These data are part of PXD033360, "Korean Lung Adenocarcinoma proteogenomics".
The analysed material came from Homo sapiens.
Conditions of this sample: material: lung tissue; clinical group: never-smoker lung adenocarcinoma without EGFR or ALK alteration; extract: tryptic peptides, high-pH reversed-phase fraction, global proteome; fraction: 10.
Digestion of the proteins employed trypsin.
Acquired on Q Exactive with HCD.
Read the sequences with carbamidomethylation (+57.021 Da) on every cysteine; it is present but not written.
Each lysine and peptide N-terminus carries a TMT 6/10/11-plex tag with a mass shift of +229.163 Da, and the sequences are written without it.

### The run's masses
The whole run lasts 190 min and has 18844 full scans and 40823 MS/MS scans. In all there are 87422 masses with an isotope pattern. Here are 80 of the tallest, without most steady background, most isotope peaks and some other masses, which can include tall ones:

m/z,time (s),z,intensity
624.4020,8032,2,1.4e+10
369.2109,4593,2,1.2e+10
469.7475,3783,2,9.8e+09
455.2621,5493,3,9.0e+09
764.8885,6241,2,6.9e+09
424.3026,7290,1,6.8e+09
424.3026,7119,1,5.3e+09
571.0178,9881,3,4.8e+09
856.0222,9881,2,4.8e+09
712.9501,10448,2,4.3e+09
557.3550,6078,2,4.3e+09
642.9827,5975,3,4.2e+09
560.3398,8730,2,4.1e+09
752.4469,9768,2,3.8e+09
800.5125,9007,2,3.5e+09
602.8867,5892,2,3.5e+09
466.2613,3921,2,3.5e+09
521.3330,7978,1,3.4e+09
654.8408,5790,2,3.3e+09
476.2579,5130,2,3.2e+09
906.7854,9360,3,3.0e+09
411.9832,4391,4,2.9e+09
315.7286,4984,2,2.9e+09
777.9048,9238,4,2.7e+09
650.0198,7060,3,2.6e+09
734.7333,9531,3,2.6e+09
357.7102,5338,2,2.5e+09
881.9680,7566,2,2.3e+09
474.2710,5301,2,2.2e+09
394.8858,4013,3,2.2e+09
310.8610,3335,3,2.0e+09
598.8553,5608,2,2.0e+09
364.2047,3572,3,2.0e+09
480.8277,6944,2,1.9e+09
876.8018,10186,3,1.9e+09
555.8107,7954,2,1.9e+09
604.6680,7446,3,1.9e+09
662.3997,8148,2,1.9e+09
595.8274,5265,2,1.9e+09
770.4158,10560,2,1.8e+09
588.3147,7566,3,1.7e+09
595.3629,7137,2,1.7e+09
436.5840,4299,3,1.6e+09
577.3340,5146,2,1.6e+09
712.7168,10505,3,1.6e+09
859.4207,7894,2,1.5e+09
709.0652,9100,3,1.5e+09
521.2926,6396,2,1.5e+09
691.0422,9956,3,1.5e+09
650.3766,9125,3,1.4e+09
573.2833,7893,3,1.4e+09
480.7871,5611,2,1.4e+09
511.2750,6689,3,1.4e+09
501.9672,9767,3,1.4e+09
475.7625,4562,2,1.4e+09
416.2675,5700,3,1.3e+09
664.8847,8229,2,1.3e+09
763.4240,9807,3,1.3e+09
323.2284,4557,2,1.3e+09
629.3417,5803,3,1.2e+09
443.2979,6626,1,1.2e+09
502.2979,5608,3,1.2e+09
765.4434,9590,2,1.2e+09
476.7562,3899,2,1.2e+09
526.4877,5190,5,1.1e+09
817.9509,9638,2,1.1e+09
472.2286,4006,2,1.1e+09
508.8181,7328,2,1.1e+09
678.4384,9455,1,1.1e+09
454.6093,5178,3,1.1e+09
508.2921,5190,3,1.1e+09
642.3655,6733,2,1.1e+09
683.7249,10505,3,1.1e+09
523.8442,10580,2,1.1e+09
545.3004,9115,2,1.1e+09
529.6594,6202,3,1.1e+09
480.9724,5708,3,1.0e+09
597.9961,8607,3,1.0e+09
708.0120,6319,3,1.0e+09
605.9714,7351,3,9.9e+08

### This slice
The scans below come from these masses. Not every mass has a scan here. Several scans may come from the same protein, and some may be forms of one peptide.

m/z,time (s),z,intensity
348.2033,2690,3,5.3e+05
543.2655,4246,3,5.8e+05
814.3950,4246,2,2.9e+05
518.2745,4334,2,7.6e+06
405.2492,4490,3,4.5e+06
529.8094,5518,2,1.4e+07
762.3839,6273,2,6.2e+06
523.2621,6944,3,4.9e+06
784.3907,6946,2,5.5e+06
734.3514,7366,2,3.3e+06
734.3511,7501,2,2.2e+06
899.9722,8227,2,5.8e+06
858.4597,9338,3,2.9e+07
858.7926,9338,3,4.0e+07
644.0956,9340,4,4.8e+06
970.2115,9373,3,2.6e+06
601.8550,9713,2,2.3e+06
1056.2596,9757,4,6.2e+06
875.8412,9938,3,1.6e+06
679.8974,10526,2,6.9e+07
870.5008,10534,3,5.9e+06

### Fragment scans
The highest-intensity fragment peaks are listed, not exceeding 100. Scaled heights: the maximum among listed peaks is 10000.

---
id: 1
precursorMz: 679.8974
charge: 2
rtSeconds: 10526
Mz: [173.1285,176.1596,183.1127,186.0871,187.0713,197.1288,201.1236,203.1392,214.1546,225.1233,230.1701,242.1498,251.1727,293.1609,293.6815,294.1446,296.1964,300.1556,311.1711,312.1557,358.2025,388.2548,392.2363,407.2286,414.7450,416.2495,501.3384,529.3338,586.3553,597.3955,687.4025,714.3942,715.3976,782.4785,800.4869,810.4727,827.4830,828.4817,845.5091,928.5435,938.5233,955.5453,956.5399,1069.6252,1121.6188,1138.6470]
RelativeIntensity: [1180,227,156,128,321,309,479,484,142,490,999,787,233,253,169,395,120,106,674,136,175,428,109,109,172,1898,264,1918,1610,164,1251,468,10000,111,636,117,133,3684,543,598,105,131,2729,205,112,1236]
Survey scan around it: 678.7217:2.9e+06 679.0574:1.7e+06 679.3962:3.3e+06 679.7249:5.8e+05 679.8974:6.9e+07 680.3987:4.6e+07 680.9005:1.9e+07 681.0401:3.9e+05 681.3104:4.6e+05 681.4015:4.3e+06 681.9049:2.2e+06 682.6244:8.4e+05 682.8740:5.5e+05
Leading candidate: WIGELQLSIA
Reliability: almost certain, 99%
Fragment matches:
mz,ion
173.1285,internal LS-CO
183.1127,internal LS-H2O
187.0713,internal GE
201.1236,internal LS
203.1392,y2
214.1546,internal LQ-CO
230.1701,intact tag
242.1498,internal LQ
300.1556,internal IGE
388.2548,a1
416.2495,b1
501.3384,a2
529.3338,b2
586.3553,b3
687.4025,a4
715.3976,b4
800.4869,a5
810.4727,b5-H2O
828.4817,b5
928.5435,a6
938.5233,b6-H2O
956.5399,b6
1069.6252,b7
1138.6470,b8-H2O

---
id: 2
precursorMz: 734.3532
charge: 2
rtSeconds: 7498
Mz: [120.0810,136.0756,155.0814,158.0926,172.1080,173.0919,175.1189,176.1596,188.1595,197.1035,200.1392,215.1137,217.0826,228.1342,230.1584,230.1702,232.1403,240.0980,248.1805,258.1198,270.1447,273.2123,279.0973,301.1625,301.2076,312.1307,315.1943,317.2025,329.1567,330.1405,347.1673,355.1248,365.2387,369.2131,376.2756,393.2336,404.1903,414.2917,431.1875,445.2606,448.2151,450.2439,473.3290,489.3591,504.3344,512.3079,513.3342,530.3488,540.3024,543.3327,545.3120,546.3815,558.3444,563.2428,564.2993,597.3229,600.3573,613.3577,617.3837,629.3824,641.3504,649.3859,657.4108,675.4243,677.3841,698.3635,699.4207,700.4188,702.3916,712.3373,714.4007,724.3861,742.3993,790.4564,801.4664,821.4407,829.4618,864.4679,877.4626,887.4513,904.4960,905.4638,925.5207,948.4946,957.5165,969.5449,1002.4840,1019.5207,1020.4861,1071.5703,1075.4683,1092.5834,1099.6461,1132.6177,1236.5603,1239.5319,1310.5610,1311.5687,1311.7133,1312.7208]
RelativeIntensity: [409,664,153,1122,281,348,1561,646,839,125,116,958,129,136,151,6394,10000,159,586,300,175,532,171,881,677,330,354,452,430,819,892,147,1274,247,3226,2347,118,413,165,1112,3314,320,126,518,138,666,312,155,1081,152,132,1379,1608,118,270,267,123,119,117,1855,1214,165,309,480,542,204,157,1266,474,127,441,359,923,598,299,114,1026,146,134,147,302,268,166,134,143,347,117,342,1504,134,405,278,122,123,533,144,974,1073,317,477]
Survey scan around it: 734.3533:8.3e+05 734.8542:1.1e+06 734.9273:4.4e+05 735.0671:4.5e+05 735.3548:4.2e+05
Leading candidate: YFTTYDTN[+0.9840]GR
Reliability: almost certain, 99%
Fragment matches:
mz,ion
120.0810,immonium F
136.0756,immonium Y
158.0926,y1-NH3
175.1189,y1
215.1137,y2-NH3
217.0826,internal DT
230.1702,intact tag
232.1403,y2
279.0973,internal YD
329.1567,y3-H2O
330.1405,y3-NH3
347.1673,y3
365.2387,a1
393.2336,b1
431.1875,y4-NH3
448.2151,y4
512.3079,a2
540.3024,b2
563.2428,y5
613.3577,a3
641.3504,b3
714.4007,a4
724.3861,b4-H2O
742.3993,b4
877.4626,a5
887.4513,b5-H2O
905.4638,b5
1002.4840,b6-H2O
1020.4861,b6
1075.4683,y9
1236.5603,b8

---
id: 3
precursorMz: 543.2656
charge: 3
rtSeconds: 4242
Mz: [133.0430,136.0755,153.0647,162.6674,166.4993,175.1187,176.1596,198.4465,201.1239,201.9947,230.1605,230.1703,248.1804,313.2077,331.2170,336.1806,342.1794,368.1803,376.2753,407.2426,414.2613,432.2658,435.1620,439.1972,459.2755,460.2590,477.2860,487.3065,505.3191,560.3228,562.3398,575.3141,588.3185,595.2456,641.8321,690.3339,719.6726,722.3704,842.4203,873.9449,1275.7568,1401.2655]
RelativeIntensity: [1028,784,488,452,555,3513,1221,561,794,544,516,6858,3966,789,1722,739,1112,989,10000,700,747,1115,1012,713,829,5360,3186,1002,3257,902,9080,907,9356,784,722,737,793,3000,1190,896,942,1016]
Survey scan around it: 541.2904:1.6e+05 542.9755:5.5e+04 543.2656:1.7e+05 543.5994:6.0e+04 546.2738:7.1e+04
Leading candidate: TEQM[+15.9949]GNCGEK
Reliability: almost certain, 99%
Fragment matches:
mz,ion
133.0430,immonium C(cam)
230.1703,intact tag
331.2170,b1
376.2753,y1
432.2658,a2
460.2590,b2
487.3065,y2-H2O
505.3191,y2
560.3228,a3
562.3398,y3
588.3185,b3
722.3704,y4
842.4203,b6-CH4SO

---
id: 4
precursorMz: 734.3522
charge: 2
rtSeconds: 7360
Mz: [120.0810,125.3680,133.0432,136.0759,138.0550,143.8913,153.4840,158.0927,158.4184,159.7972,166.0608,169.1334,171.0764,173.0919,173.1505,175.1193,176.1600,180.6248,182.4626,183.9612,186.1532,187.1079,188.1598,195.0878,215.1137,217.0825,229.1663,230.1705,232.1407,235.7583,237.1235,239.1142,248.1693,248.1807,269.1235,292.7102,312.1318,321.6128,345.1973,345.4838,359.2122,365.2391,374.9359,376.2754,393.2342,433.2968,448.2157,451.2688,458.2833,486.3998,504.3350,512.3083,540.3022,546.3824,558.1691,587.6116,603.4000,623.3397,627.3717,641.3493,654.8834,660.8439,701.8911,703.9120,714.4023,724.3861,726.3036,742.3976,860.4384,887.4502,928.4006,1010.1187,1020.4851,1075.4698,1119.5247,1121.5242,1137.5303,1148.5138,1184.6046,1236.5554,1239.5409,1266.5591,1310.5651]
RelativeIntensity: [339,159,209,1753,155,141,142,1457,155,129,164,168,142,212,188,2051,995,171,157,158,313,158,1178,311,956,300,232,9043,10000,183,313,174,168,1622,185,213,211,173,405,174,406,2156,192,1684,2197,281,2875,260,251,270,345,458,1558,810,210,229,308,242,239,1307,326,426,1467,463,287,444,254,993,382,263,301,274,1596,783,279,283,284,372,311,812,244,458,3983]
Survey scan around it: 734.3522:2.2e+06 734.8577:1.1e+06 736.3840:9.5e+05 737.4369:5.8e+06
Same precursor as scan 2, but 2 min earlier. Recurring here: scan 2's b3, b4, b6, b8, y1, y2, y4 and y9.
Leading candidate: YFTTYDTN[+0.9840]GR
Reliability: almost certain, 99%
Fragment matches:
mz,ion
120.0810,immonium F
136.0759,immonium Y
158.0927,y1-NH3
175.1193,y1
215.1137,y2-NH3
217.0825,internal DT
230.1705,intact tag
232.1407,y2
365.2391,a1
393.2342,b1
448.2157,y4
512.3083,a2
540.3022,b2
623.3397,b3-H2O
641.3493,b3
714.4023,a4
724.3861,b4-H2O
726.3036,y6
742.3976,b4
887.4502,b5-H2O
928.4006,y8
1020.4851,b6
1075.4698,y9
1236.5554,b8

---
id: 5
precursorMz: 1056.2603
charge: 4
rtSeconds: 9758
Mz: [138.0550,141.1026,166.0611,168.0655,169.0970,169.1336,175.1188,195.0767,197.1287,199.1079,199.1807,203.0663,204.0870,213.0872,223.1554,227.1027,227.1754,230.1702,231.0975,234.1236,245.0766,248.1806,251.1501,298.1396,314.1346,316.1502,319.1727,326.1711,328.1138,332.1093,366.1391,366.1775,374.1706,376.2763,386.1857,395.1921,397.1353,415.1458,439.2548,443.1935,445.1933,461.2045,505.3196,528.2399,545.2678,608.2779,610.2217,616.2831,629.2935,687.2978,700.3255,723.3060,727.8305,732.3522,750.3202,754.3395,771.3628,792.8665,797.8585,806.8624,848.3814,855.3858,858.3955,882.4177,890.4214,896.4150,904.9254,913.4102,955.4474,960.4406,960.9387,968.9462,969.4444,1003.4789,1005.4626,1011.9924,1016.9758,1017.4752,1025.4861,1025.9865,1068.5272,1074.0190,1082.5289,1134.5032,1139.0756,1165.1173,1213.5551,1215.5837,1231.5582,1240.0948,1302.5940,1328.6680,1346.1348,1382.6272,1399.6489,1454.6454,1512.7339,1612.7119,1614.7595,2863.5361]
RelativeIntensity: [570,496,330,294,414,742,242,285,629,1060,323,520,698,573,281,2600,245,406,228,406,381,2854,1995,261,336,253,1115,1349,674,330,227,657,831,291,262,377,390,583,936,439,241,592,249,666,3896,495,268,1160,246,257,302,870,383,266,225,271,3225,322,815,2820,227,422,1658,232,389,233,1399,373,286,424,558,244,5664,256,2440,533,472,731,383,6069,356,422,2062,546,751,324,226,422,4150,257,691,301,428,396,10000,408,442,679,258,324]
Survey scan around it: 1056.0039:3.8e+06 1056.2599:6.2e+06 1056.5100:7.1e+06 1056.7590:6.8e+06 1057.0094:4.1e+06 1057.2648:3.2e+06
Leading candidate: LHDNQN[+0.9840]GWSGDSAPVELILSDETLPAPEFSPEPESGR selected as M+1
Reliability: more likely than not, 75%
Also possible: LHDN[+0.9840]QNGWSGDSAPVELILSDETLPAPEFSPEPESGR selected as M+1 (less likely, 10%)
Fragment matches (first sequence):
mz,ion
141.1026,internal AP-CO
169.0970,internal AP
169.1336,internal PV-CO
175.1188,y1
197.1287,internal PV
199.1079,internal PE-CO
199.1807,internal LI-CO
203.0663,internal DS
213.0872,internal ET-H2O
227.1027,internal PE
227.1754,internal LI
230.1702,intact tag
231.0975,internal ET
245.0766,internal DE
298.1396,internal APE
314.1346,internal SPE
316.1502,internal LSD
319.1727,y3
326.1711,internal PVE
332.1093,internal SDE
374.1706,internal PEF
386.1857,y7^2+
395.1921,internal PAPE
439.2548,internal PVEL
445.1933,internal LSDE
461.2045,internal PEFS
528.2399,y5-NH3
545.2678,y5
616.2831,y11^2+
629.2935,internal PAPEFS
687.2978,internal PEFSPE
700.3255,y13^2+
727.8305,b11^2+
754.3395,y7-NH3
771.3628,y7
797.8585,b13-H2O^2+
806.8624,b13^2+
855.3858,b14^2+
858.3955,y8
896.4150,b15-NH3^2+
904.9254,b15^2+
960.4406,b16-H2O^2+
960.9387,b16-NH3^2+
969.4444,b16^2+
1005.4626,y9
1016.9758,b17-H2O^2+
1017.4752,b17-NH3^2+
1025.9865,b17^2+
1074.0190,b18-NH3^2+
1082.5289,b18^2+
1134.5032,y10
1139.0756,b19^2+
1213.5551,y11-H2O
1231.5582,y11
1240.0948,b21^2+
1302.5940,y12
1346.1348,b23-H2O^2+
1382.6272,y13-NH3
1399.6489,y13
1454.6454,b11
1512.7339,y14
1612.7119,b13

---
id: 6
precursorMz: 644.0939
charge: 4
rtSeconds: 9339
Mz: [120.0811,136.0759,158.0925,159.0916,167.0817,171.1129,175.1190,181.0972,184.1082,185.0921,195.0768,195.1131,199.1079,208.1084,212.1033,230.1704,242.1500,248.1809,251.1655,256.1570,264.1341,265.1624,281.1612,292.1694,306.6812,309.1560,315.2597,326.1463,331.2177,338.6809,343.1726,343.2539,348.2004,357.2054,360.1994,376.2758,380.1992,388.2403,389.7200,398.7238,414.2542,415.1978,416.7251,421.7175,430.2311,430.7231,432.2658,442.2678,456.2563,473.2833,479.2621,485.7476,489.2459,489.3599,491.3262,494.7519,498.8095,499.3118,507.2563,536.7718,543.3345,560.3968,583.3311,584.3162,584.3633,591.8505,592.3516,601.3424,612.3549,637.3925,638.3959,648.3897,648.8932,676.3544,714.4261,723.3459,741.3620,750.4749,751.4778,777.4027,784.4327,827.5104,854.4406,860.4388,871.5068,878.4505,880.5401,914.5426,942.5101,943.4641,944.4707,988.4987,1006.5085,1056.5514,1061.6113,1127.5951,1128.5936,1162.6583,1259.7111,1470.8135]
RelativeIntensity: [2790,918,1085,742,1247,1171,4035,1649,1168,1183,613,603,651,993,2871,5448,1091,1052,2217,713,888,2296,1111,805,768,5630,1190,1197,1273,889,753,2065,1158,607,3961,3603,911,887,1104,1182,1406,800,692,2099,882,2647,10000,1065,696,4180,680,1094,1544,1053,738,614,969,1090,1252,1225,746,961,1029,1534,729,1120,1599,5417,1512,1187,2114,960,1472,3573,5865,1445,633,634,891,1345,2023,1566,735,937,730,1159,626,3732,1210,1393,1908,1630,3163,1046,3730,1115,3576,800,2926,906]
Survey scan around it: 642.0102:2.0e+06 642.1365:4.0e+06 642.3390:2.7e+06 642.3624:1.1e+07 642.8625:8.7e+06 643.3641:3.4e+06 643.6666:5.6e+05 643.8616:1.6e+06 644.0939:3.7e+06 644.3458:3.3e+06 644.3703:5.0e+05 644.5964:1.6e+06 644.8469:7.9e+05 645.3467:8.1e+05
Leading candidate: TTPM[+15.9949]TTQPPNPTFSLLQIGQR
Reliability: almost certain, 99%
Fragment matches:
mz,ion
120.0811,immonium F
158.0925,y1-NH3
171.1129,internal IG
175.1190,y1
181.0972,internal TP-H2O
184.1082,internal PN-CO
195.1131,internal PP
199.1079,internal TP
212.1033,internal PN
230.1704,intact tag
242.1500,internal LQ
309.1560,internal PPN
331.2177,b1
343.1726,y3-NH3
360.1994,y3
414.2542,y7^2+
432.2658,b2
442.2678,internal SLLQ
456.2563,y4-NH3
473.2833,y4
507.2563,internal PPNPT
584.3162,y5-NH3
601.3424,y5
612.3549,b4-CH4SO
676.3544,b4
714.4261,y6
777.4027,b5
784.4327,y14^2+
827.5104,y7
860.4388,b6-H2O
878.4505,b6
914.5426,y8
942.5101,b7-CH4SO
988.4987,b7-H2O
1006.5085,b7
1061.6113,y9
1162.6583,y10
1259.7111,y11
1470.8135,y13

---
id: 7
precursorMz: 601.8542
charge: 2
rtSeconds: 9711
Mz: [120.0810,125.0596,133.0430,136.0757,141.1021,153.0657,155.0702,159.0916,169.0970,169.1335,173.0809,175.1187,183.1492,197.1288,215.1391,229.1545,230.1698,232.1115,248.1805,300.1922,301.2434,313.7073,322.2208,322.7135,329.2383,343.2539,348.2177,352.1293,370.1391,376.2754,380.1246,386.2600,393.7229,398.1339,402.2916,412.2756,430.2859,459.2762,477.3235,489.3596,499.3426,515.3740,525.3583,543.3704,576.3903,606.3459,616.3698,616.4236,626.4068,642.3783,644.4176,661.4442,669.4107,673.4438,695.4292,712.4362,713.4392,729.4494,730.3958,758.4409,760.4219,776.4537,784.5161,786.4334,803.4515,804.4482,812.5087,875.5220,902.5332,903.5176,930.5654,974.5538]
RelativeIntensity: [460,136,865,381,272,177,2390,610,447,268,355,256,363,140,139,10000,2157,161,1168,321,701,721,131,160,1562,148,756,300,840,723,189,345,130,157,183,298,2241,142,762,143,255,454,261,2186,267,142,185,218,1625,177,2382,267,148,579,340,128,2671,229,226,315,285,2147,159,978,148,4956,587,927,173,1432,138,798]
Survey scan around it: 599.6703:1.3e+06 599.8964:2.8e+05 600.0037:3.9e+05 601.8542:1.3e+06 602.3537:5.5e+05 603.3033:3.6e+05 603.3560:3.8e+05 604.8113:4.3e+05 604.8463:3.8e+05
Leading candidate: VTLTCVAPL
Reliability: almost certain, 99%
Fragment matches:
mz,ion
133.0430,immonium C(cam)
141.1021,internal AP-CO
169.0970,internal AP
197.1288,internal TL-H2O
215.1391,internal TL
229.1545,y2
230.1698,intact tag
300.1922,y3
301.2434,a1
329.2383,b1
402.2916,a2
412.2756,b2-H2O
430.2859,b2
515.3740,a3
525.3583,b3-H2O
543.3704,b3
616.4236,a4
626.4068,b4-H2O
644.4176,b4
776.4537,a5
786.4334,b5-H2O
804.4482,b5
875.5220,a6
903.5176,b6
974.5538,b7

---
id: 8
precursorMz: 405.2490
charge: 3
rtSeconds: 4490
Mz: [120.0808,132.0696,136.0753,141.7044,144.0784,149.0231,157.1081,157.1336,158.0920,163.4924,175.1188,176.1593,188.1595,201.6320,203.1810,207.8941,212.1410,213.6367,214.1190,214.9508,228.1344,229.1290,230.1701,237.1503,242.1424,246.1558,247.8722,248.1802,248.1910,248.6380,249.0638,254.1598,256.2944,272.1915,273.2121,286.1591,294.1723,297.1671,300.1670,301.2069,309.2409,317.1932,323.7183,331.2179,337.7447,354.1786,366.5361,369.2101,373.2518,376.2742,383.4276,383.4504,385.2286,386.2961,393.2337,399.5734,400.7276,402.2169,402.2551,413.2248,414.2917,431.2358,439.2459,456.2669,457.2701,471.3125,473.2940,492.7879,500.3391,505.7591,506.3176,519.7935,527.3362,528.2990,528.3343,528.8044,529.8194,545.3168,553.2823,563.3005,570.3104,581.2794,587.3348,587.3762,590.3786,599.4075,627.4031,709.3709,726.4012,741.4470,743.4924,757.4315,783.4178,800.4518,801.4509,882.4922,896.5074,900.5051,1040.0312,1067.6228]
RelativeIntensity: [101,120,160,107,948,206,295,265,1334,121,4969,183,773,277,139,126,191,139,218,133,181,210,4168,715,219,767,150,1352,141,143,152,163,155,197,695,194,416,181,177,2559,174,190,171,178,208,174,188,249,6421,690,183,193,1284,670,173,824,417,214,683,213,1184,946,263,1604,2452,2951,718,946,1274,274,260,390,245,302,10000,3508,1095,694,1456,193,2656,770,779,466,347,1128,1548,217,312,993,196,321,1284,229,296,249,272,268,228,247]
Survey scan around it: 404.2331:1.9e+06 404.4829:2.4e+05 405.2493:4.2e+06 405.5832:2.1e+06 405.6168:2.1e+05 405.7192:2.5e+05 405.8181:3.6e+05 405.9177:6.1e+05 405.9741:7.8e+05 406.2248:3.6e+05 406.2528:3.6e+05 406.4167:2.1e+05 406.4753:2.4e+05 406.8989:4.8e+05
Leading candidate: ALGGVNAARR
Reliability: almost certain, 99%
Fragment matches:
mz,ion
157.1081,y1-H2O
158.0920,y1-NH3
175.1188,y1
201.6320,y3^2+
214.1190,internal VN
228.1344,internal LGG
230.1701,intact tag
237.1503,y4^2+
273.2121,a1
294.1723,y5^2+
301.2069,b1
331.2179,y2
385.2286,y3-NH3
386.2961,a2
399.5734,p-NH3^3+
400.7276,y8^2+
402.2551,y3
413.2248,internal NAAR
414.2917,b2
456.2669,y4-NH3
457.2701,y9^2+
471.3125,b3
473.2940,y4
500.3391,a4
528.3343,b4
570.3104,y5-NH3
587.3348,y5
599.4075,a5
627.4031,b5
726.4012,y7-NH3
741.4470,b6
783.4178,y8-NH3
800.4518,y8
896.5074,y9-NH3

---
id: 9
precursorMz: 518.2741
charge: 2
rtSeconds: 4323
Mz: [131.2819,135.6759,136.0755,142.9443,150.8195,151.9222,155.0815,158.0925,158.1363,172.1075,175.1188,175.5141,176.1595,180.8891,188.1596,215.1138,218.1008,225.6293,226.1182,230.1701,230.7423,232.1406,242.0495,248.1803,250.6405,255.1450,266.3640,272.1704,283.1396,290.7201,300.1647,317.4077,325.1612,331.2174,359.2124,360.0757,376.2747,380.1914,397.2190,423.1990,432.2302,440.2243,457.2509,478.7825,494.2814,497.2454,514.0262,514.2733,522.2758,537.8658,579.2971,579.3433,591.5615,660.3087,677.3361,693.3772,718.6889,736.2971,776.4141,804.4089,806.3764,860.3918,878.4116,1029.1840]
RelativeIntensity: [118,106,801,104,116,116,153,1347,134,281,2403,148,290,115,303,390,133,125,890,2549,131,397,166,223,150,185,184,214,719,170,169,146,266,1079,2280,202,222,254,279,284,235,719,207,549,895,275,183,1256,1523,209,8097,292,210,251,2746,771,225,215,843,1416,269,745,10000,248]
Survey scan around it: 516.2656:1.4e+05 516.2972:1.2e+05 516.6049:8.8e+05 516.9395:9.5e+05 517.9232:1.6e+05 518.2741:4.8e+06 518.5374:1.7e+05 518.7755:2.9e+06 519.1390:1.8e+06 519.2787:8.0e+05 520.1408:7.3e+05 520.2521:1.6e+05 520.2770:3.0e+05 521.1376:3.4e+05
Leading candidate: EYGPQGR
Reliability: highly likely, 95%
Fragment matches:
mz,ion
136.0755,immonium Y
155.0815,internal GP
158.0925,y1-NH3
175.1188,y1
215.1138,y2-NH3
226.1182,internal PQ
230.1701,intact tag
232.1406,y2
283.1396,internal GPQ
331.2174,a1
359.2124,b1
440.2243,y4-NH3
457.2509,y4
494.2814,a2
497.2454,y5-NH3
514.2733,y5
522.2758,b2
579.2971,b3
660.3087,y6-NH3
677.3361,y6
776.4141,a5
804.4089,b5

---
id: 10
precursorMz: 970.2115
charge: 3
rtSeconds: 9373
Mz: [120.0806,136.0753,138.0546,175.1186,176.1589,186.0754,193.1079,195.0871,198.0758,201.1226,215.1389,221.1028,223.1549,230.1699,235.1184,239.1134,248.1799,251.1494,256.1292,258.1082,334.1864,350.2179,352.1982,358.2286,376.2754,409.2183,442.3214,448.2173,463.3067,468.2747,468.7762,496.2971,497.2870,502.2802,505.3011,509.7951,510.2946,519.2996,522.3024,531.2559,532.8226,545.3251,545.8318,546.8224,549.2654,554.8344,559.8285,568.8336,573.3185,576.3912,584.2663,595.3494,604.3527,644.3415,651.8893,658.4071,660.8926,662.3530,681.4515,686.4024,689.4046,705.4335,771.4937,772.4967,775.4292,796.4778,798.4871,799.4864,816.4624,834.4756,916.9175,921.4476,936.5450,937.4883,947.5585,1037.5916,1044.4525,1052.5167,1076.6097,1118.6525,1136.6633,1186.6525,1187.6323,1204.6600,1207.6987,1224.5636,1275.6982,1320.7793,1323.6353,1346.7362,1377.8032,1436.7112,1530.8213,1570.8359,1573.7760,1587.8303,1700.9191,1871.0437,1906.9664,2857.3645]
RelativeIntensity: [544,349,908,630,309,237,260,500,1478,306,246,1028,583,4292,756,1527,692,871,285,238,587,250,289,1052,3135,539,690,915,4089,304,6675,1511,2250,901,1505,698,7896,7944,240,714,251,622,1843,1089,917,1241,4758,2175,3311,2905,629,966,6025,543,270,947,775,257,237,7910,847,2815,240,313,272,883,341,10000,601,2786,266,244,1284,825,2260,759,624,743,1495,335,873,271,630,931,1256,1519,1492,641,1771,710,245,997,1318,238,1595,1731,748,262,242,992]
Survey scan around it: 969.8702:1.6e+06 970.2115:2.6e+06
Leading candidate: QSGAIIHTVALGPSAAQELEELSK selected as M+1
Reliability: almost certain, 99%
Fragment matches:
mz,ion
201.1226,internal TV
221.1028,internal HT-H2O
223.1549,y2-H2O^2+
230.1699,intact tag
239.1134,internal HT
251.1494,internal IH
256.1292,internal PSA
258.1082,internal QE
334.1864,internal IHT-H2O
352.1982,internal IHT
358.2286,b1
376.2754,y1
409.2183,internal HTVA
463.3067,y2
468.7762,b7^2+
502.2802,b3
510.2946,b8-H2O^2+
519.2996,b8^2+
545.3251,a4
559.8285,b9-H2O^2+
568.8336,b9^2+
573.3185,b4
576.3912,y3
584.2663,internal PSAAQE
595.3494,b10-H2O^2+
604.3527,b10^2+
651.8893,b11-H2O^2+
658.4071,a5
660.8926,b11^2+
686.4024,b5
689.4046,b12^2+
705.4335,y4
771.4937,a6
772.4967,a6 isotope
799.4864,b6
816.4624,y5-H2O
834.4756,y5
936.5450,b7
947.5585,y6
1037.5916,b8
1076.6097,y7
1118.6525,b9-H2O
1136.6633,b9
1186.6525,y8-H2O
1187.6323,y8-NH3
1204.6600,y8
1207.6987,b10
1275.6982,y9
1320.7793,b11
1346.7362,y10
1377.8032,b12
1530.8213,y12
1587.8303,y13
1700.9191,y14
1871.0437,y16

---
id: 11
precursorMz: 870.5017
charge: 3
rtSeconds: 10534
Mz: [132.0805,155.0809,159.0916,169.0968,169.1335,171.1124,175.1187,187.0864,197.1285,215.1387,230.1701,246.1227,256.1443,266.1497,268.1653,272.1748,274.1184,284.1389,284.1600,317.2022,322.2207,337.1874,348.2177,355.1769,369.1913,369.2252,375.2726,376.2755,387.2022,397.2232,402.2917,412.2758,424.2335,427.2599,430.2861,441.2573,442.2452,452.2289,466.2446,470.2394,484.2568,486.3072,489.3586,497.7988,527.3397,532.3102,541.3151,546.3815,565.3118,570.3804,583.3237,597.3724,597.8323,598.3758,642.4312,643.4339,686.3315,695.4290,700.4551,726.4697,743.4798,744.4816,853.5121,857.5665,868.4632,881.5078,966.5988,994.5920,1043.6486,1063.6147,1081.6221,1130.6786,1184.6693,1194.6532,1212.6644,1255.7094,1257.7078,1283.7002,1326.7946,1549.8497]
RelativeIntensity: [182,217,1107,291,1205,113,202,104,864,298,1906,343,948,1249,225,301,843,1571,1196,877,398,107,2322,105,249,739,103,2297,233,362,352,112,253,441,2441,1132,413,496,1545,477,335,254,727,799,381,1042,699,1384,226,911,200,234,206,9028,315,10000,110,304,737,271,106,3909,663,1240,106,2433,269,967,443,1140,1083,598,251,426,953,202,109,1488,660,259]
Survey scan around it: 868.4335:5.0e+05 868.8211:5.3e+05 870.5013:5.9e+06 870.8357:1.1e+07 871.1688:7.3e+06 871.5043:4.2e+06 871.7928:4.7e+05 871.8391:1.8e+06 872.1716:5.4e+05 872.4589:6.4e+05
Leading candidate: SLPAPWLSMAPVSWITPGLK
Reliability: almost certain, 99%
Fragment matches:
mz,ion
155.0809,internal PG
159.0916,immonium W
169.0968,internal PA
169.1335,internal PV-CO
171.1124,internal GL
197.1285,internal PV
215.1387,internal IT
230.1701,intact tag
246.1227,internal SW-CO
256.1443,internal PW-CO
266.1497,internal PAP
268.1653,internal APV
274.1184,internal SW
284.1389,internal PW
284.1600,internal PVS
317.2022,b1
322.2207,y4^2+
355.1769,internal APW
369.1913,internal WLS-H2O
376.2755,y1
387.2022,internal WLS
397.2232,internal PWL
402.2917,a2
412.2758,b2-H2O
430.2861,b2
452.2289,internal PAPW
470.2394,internal PVSW
484.2568,internal PWLS
489.3586,y2
527.3397,b3
546.3815,y3
565.3118,internal PAPWL
570.3804,a4
583.3237,internal PVSWI
598.3758,b4
643.4339,y4
686.3315,internal PWLSMA
695.4290,b5
726.4697,y5-H2O
744.4816,y5
853.5121,a6
857.5665,y6
881.5078,b6
966.5988,a7
994.5920,b7
1043.6486,y7
1063.6147,b8-H2O
1081.6221,b8
1130.6786,y8
1184.6693,a9
1194.6532,b9-H2O
1212.6644,b9
1255.7094,a10
1283.7002,b10
1326.7946,y10

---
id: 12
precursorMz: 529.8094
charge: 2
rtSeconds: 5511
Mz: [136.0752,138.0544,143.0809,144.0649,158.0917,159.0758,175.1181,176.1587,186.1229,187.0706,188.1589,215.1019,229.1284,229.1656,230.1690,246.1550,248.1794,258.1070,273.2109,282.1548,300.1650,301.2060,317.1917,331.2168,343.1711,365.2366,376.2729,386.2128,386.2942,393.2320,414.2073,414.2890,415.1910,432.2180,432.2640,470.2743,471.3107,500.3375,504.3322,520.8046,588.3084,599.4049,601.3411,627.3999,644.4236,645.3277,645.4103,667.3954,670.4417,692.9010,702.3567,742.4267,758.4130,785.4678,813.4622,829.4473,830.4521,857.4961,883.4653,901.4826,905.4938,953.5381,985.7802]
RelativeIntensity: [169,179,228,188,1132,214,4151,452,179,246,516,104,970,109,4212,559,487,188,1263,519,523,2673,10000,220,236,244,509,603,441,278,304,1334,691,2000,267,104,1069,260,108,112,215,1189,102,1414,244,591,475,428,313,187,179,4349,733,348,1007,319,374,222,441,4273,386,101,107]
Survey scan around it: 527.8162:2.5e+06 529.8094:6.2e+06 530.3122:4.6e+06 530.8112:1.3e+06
Relative to scan 8, this peptide measures about 155.12 Da lighter. Shared peaks include that scan's b1, b2, b3, b5 and y1. Shifted by that mass: that scan's y5 to 432.2180 (y4 here), y8 to 645.3277 (y7 here).
Leading candidate: ALGGVN[+0.9840]AAR
Reliability: almost certain, 99%
Fragment matches:
mz,ion
143.0809,internal AA
158.0917,y1-NH3
159.0758,internal N[+0.9840]A-CO
175.1181,y1
187.0706,internal N[+0.9840]A
215.1019,internal VN[+0.9840]
229.1284,y2-NH3
230.1690,intact tag
246.1550,y2
258.1070,internal N[+0.9840]AA
273.2109,a1
300.1650,y3-NH3
301.2060,b1
317.1917,y3
386.2942,a2
414.2073,y4-H2O
414.2890,b2
415.1910,y4-NH3
432.2180,y4
471.3107,b3
520.8046,p-H2O^2+
588.3084,y6
599.4049,a5
627.3999,b5
645.3277,y7
742.4267,b6
758.4130,y8
785.4678,a7
813.4622,b7

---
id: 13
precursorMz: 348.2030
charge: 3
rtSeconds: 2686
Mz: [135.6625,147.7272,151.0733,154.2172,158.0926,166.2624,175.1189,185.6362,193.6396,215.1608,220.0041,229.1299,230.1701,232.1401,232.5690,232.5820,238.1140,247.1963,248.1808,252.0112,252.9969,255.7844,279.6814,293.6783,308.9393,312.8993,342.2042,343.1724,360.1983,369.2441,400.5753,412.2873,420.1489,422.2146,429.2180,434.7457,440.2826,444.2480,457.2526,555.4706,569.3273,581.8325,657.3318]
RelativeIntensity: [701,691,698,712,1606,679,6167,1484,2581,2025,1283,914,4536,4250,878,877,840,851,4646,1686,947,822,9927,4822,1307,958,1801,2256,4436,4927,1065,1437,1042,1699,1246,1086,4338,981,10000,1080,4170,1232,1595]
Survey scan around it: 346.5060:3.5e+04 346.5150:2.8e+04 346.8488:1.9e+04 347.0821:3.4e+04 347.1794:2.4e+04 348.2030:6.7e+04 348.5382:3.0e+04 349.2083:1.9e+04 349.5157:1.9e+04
Leading candidate: RAEPQGR
Reliability: highly likely, 95%
Fragment matches:
mz,ion
158.0926,y1-NH3
175.1189,y1
193.6396,b1^2+
229.1299,y4^2+
230.1701,intact tag
232.1401,y2
293.6783,b3^2+
342.2042,b4^2+
343.1724,y3-NH3
360.1983,y3
434.7457,b6^2+
440.2826,b2-NH3
457.2526,y4
569.3273,b3-NH3
657.3318,y6

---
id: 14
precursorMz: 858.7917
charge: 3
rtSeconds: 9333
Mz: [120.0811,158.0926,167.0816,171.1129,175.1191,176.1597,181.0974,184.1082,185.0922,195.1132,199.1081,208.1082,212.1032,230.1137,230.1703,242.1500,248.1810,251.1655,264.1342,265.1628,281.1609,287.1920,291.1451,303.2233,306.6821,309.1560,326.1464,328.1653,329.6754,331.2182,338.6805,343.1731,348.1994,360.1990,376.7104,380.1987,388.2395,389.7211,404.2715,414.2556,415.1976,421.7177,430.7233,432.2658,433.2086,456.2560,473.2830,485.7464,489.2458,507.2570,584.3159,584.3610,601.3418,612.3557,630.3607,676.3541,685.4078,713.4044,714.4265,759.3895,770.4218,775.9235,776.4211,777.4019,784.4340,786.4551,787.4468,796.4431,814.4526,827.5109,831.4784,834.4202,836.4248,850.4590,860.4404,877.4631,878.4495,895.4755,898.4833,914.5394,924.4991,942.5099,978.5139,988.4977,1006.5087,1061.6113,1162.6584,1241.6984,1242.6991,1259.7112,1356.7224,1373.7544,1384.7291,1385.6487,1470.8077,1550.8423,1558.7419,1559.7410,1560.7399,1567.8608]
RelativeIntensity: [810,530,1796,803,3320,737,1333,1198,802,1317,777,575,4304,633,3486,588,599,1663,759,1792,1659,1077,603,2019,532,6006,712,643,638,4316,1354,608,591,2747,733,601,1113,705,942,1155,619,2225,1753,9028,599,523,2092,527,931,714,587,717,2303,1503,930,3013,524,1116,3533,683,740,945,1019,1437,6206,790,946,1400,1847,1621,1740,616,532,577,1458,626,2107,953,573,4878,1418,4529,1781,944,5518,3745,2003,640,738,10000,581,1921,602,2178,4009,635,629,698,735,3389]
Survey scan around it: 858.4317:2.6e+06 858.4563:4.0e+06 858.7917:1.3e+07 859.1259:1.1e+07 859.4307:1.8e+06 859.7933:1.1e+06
Leading candidate: TTPM[+15.9949]TTQPPNPTFSLLQIGQR selected as M+1
Reliability: highly likely, 95%
Fragment matches:
mz,ion
120.0811,immonium F
158.0926,y1-NH3
171.1129,internal IG
175.1191,y1
181.0974,internal TP-H2O
184.1082,internal PN-CO
195.1132,internal PP
199.1081,internal TP
212.1032,internal PN
230.1137,internal TQ
230.1703,intact tag
242.1500,internal LQ
303.2233,a1
309.1560,internal PPN
331.2182,b1
343.1731,y3-NH3
360.1990,y3
404.2715,a2
414.2556,y7^2+
432.2658,b2
433.2086,internal PTFS
456.2560,y4-NH3
473.2830,y4
507.2570,internal PPNPT
584.3159,y5-NH3
601.3418,y5
612.3557,b4-CH4SO
630.3607,y11^2+
676.3541,b4
713.4044,b5-CH4SO
714.4265,y6
759.3895,b5-H2O
775.9235,y14-NH3^2+
776.4211,y14-NH3^2+ isotope
777.4019,b5
784.4340,y14^2+
814.4526,b6-CH4SO
827.5109,y7
850.4590,a6
860.4404,b6-H2O
878.4495,b6
914.5394,y8
942.5099,b7-CH4SO
978.5139,a7
988.4977,b7-H2O
1006.5087,b7
1061.6113,y9
1162.6584,y10
1241.6984,y11-H2O
1242.6991,y11-H2O isotope
1259.7112,y11
1356.7224,y12-NH3
1373.7544,y12
1470.8077,y13
1550.8423,y14-NH3
1567.8608,y14

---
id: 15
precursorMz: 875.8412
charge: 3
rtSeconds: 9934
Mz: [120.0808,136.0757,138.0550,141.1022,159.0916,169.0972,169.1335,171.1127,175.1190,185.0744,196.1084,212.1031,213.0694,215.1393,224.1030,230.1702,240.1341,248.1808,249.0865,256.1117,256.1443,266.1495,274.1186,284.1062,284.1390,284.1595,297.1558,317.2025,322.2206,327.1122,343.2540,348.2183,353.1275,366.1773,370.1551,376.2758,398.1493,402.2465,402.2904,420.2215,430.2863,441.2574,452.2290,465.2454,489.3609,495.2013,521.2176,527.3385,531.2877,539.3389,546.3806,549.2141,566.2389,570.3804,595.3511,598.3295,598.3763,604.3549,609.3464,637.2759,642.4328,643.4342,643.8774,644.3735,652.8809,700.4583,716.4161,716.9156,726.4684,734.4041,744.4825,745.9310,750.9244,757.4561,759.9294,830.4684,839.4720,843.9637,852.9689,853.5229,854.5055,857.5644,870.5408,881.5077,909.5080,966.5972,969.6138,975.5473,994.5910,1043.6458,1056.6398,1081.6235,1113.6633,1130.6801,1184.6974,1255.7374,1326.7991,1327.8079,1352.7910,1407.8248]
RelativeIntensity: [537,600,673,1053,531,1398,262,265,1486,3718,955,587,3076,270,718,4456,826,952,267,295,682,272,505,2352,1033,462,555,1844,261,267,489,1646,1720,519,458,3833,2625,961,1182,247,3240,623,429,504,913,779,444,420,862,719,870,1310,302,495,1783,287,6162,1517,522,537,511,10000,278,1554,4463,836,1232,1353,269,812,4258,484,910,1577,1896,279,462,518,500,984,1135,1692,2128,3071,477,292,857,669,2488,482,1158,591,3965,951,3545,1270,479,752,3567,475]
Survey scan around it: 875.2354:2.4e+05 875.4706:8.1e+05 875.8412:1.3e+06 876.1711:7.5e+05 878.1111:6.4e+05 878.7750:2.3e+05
Compared with scan 11, the neutral mass is about 16.02 Da heavier. Shared peaks include scan 11's y3, y4, y4^2+, y5, y6, y7, y8 and y10.
Leading candidate: SLPAPWLSM[+15.9949]APVSWITPGLK
Reliability: highly likely, 90%
Fragment matches:
mz,ion
159.0916,immonium W
230.1702,intact tag
266.1495,internal PAP
284.1595,internal PVS
317.2025,b1
322.2206,y4^2+
376.2758,y1
402.2904,a2
430.2863,b2
452.2290,internal PAPW
489.3609,y2
527.3385,b3
546.3806,y3
570.3804,a4
598.3763,b4
643.4342,y4
726.4684,y5-H2O
744.4825,y5
854.5055,p-CH4SO^3+
857.5644,y6
881.5077,b6
966.5972,a7
994.5910,b7
1043.6458,y7
1081.6235,b8
1130.6801,y8
1326.7991,y10
1327.8079,y10 isotope

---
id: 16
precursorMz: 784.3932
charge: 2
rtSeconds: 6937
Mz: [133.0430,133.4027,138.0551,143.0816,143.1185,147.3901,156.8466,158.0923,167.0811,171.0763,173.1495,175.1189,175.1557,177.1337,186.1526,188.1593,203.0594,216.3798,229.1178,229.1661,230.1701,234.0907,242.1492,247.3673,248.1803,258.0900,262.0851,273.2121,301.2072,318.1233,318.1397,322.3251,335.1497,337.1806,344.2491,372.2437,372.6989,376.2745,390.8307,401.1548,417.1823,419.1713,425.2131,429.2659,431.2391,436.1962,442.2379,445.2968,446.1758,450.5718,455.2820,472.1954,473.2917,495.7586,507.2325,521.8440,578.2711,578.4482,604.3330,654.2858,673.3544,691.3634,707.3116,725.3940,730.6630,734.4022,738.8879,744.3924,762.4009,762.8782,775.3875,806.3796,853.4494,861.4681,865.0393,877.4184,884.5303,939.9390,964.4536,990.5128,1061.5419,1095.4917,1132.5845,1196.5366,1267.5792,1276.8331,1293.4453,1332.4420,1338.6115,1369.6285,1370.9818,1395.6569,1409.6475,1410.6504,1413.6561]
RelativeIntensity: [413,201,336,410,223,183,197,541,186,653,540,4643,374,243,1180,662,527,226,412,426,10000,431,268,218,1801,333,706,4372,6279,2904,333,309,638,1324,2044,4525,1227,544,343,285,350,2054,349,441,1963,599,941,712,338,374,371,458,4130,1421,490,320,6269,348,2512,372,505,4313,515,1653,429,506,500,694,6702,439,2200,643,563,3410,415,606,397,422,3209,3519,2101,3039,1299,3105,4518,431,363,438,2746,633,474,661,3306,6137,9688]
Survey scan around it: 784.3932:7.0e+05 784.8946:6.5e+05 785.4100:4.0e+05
Leading candidate: AATMSAVEAATCR
Reliability: almost certain, 99%
Fragment matches:
mz,ion
133.0430,immonium C(cam)
143.0816,internal AA
158.0923,y1-NH3
175.1189,y1
229.1178,internal VE
230.1701,intact tag
234.0907,internal TC-CO
262.0851,internal TC
273.2121,a1
301.2072,b1
318.1233,y2-NH3
335.1497,y2
344.2491,a2
372.2437,b2
419.1713,y3-NH3
436.1962,y3
445.2968,a3
455.2820,b3-H2O
473.2917,b3
507.2325,y4
578.2711,y5
604.3330,b4
673.3544,b5-H2O
691.3634,b5
707.3116,y6
734.4022,a6
744.3924,b6-H2O
762.4009,b6
775.3875,p-H2O^2+
806.3796,y7
861.4681,b7
877.4184,y8
964.4536,y9
990.5128,b8
1061.5419,b9
1095.4917,y10
1132.5845,b10
1196.5366,y11
1267.5792,y12

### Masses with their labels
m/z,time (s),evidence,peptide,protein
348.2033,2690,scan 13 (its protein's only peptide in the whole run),RAEPQGR,TRIR (rests on one peptide)
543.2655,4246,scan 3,TEQM[+15.9949]GNCGEK,CLCA1
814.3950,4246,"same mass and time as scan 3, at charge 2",TEQM[+15.9949]GNCGEK,CLCA1
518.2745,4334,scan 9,EYGPQGR,CLCA1
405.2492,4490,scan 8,ALGGVNAARR,CLCA1
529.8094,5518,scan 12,ALGGVN[+0.9840]AAR,CLCA1
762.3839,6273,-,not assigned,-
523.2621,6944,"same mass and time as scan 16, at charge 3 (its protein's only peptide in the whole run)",AATMSAVEAATCR,PYCR3 (rests on one peptide)
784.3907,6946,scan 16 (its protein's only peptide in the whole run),AATMSAVEAATCR,PYCR3 (rests on one peptide)
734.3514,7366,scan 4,YFTTYDTN[+0.9840]GR,CLCA1
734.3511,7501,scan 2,YFTTYDTN[+0.9840]GR,CLCA1
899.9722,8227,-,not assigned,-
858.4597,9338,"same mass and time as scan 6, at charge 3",TTPM[+15.9949]TTQPPNPTFSLLQIGQR,CLCA1
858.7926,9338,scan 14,TTPM[+15.9949]TTQPPNPTFSLLQIGQR selected as M+1,CLCA1
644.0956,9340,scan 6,TTPM[+15.9949]TTQPPNPTFSLLQIGQR,CLCA1
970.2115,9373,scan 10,QSGAIIHTVALGPSAAQELEELSK selected as M+1,CLCA1
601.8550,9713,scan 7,VTLTCVAPL,A1BG
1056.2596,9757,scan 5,LHDNQN[+0.9840]GWSGDSAPVELILSDETLPAPEFSPEPESGR selected as M+1 (uncertain),A1BG
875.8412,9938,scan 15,SLPAPWLSM[+15.9949]APVSWITPGLK,A1BG
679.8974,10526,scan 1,WIGELQLSIA,CLCA1
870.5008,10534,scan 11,SLPAPWLSMAPVSWITPGLK,A1BG

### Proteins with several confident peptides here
- Scans 1, 2, 3, 4, 6, 8, 9, 10, 12 and 14: 8 peptides of Calcium-activated chloride channel regulator 1 (CLCA1, A8K7I4). These scans cover residues 119-128, 146-152, 285-305, 427-450, 661-670, 677-686 and 905-914 of its 914 residues.
- Scans 5, 7, 11 and 15: 3 peptides of Alpha-1B-glycoprotein (A1BG, P04217). These scans cover residues 115-134, 228-236 and 283-319 of its 495 residues.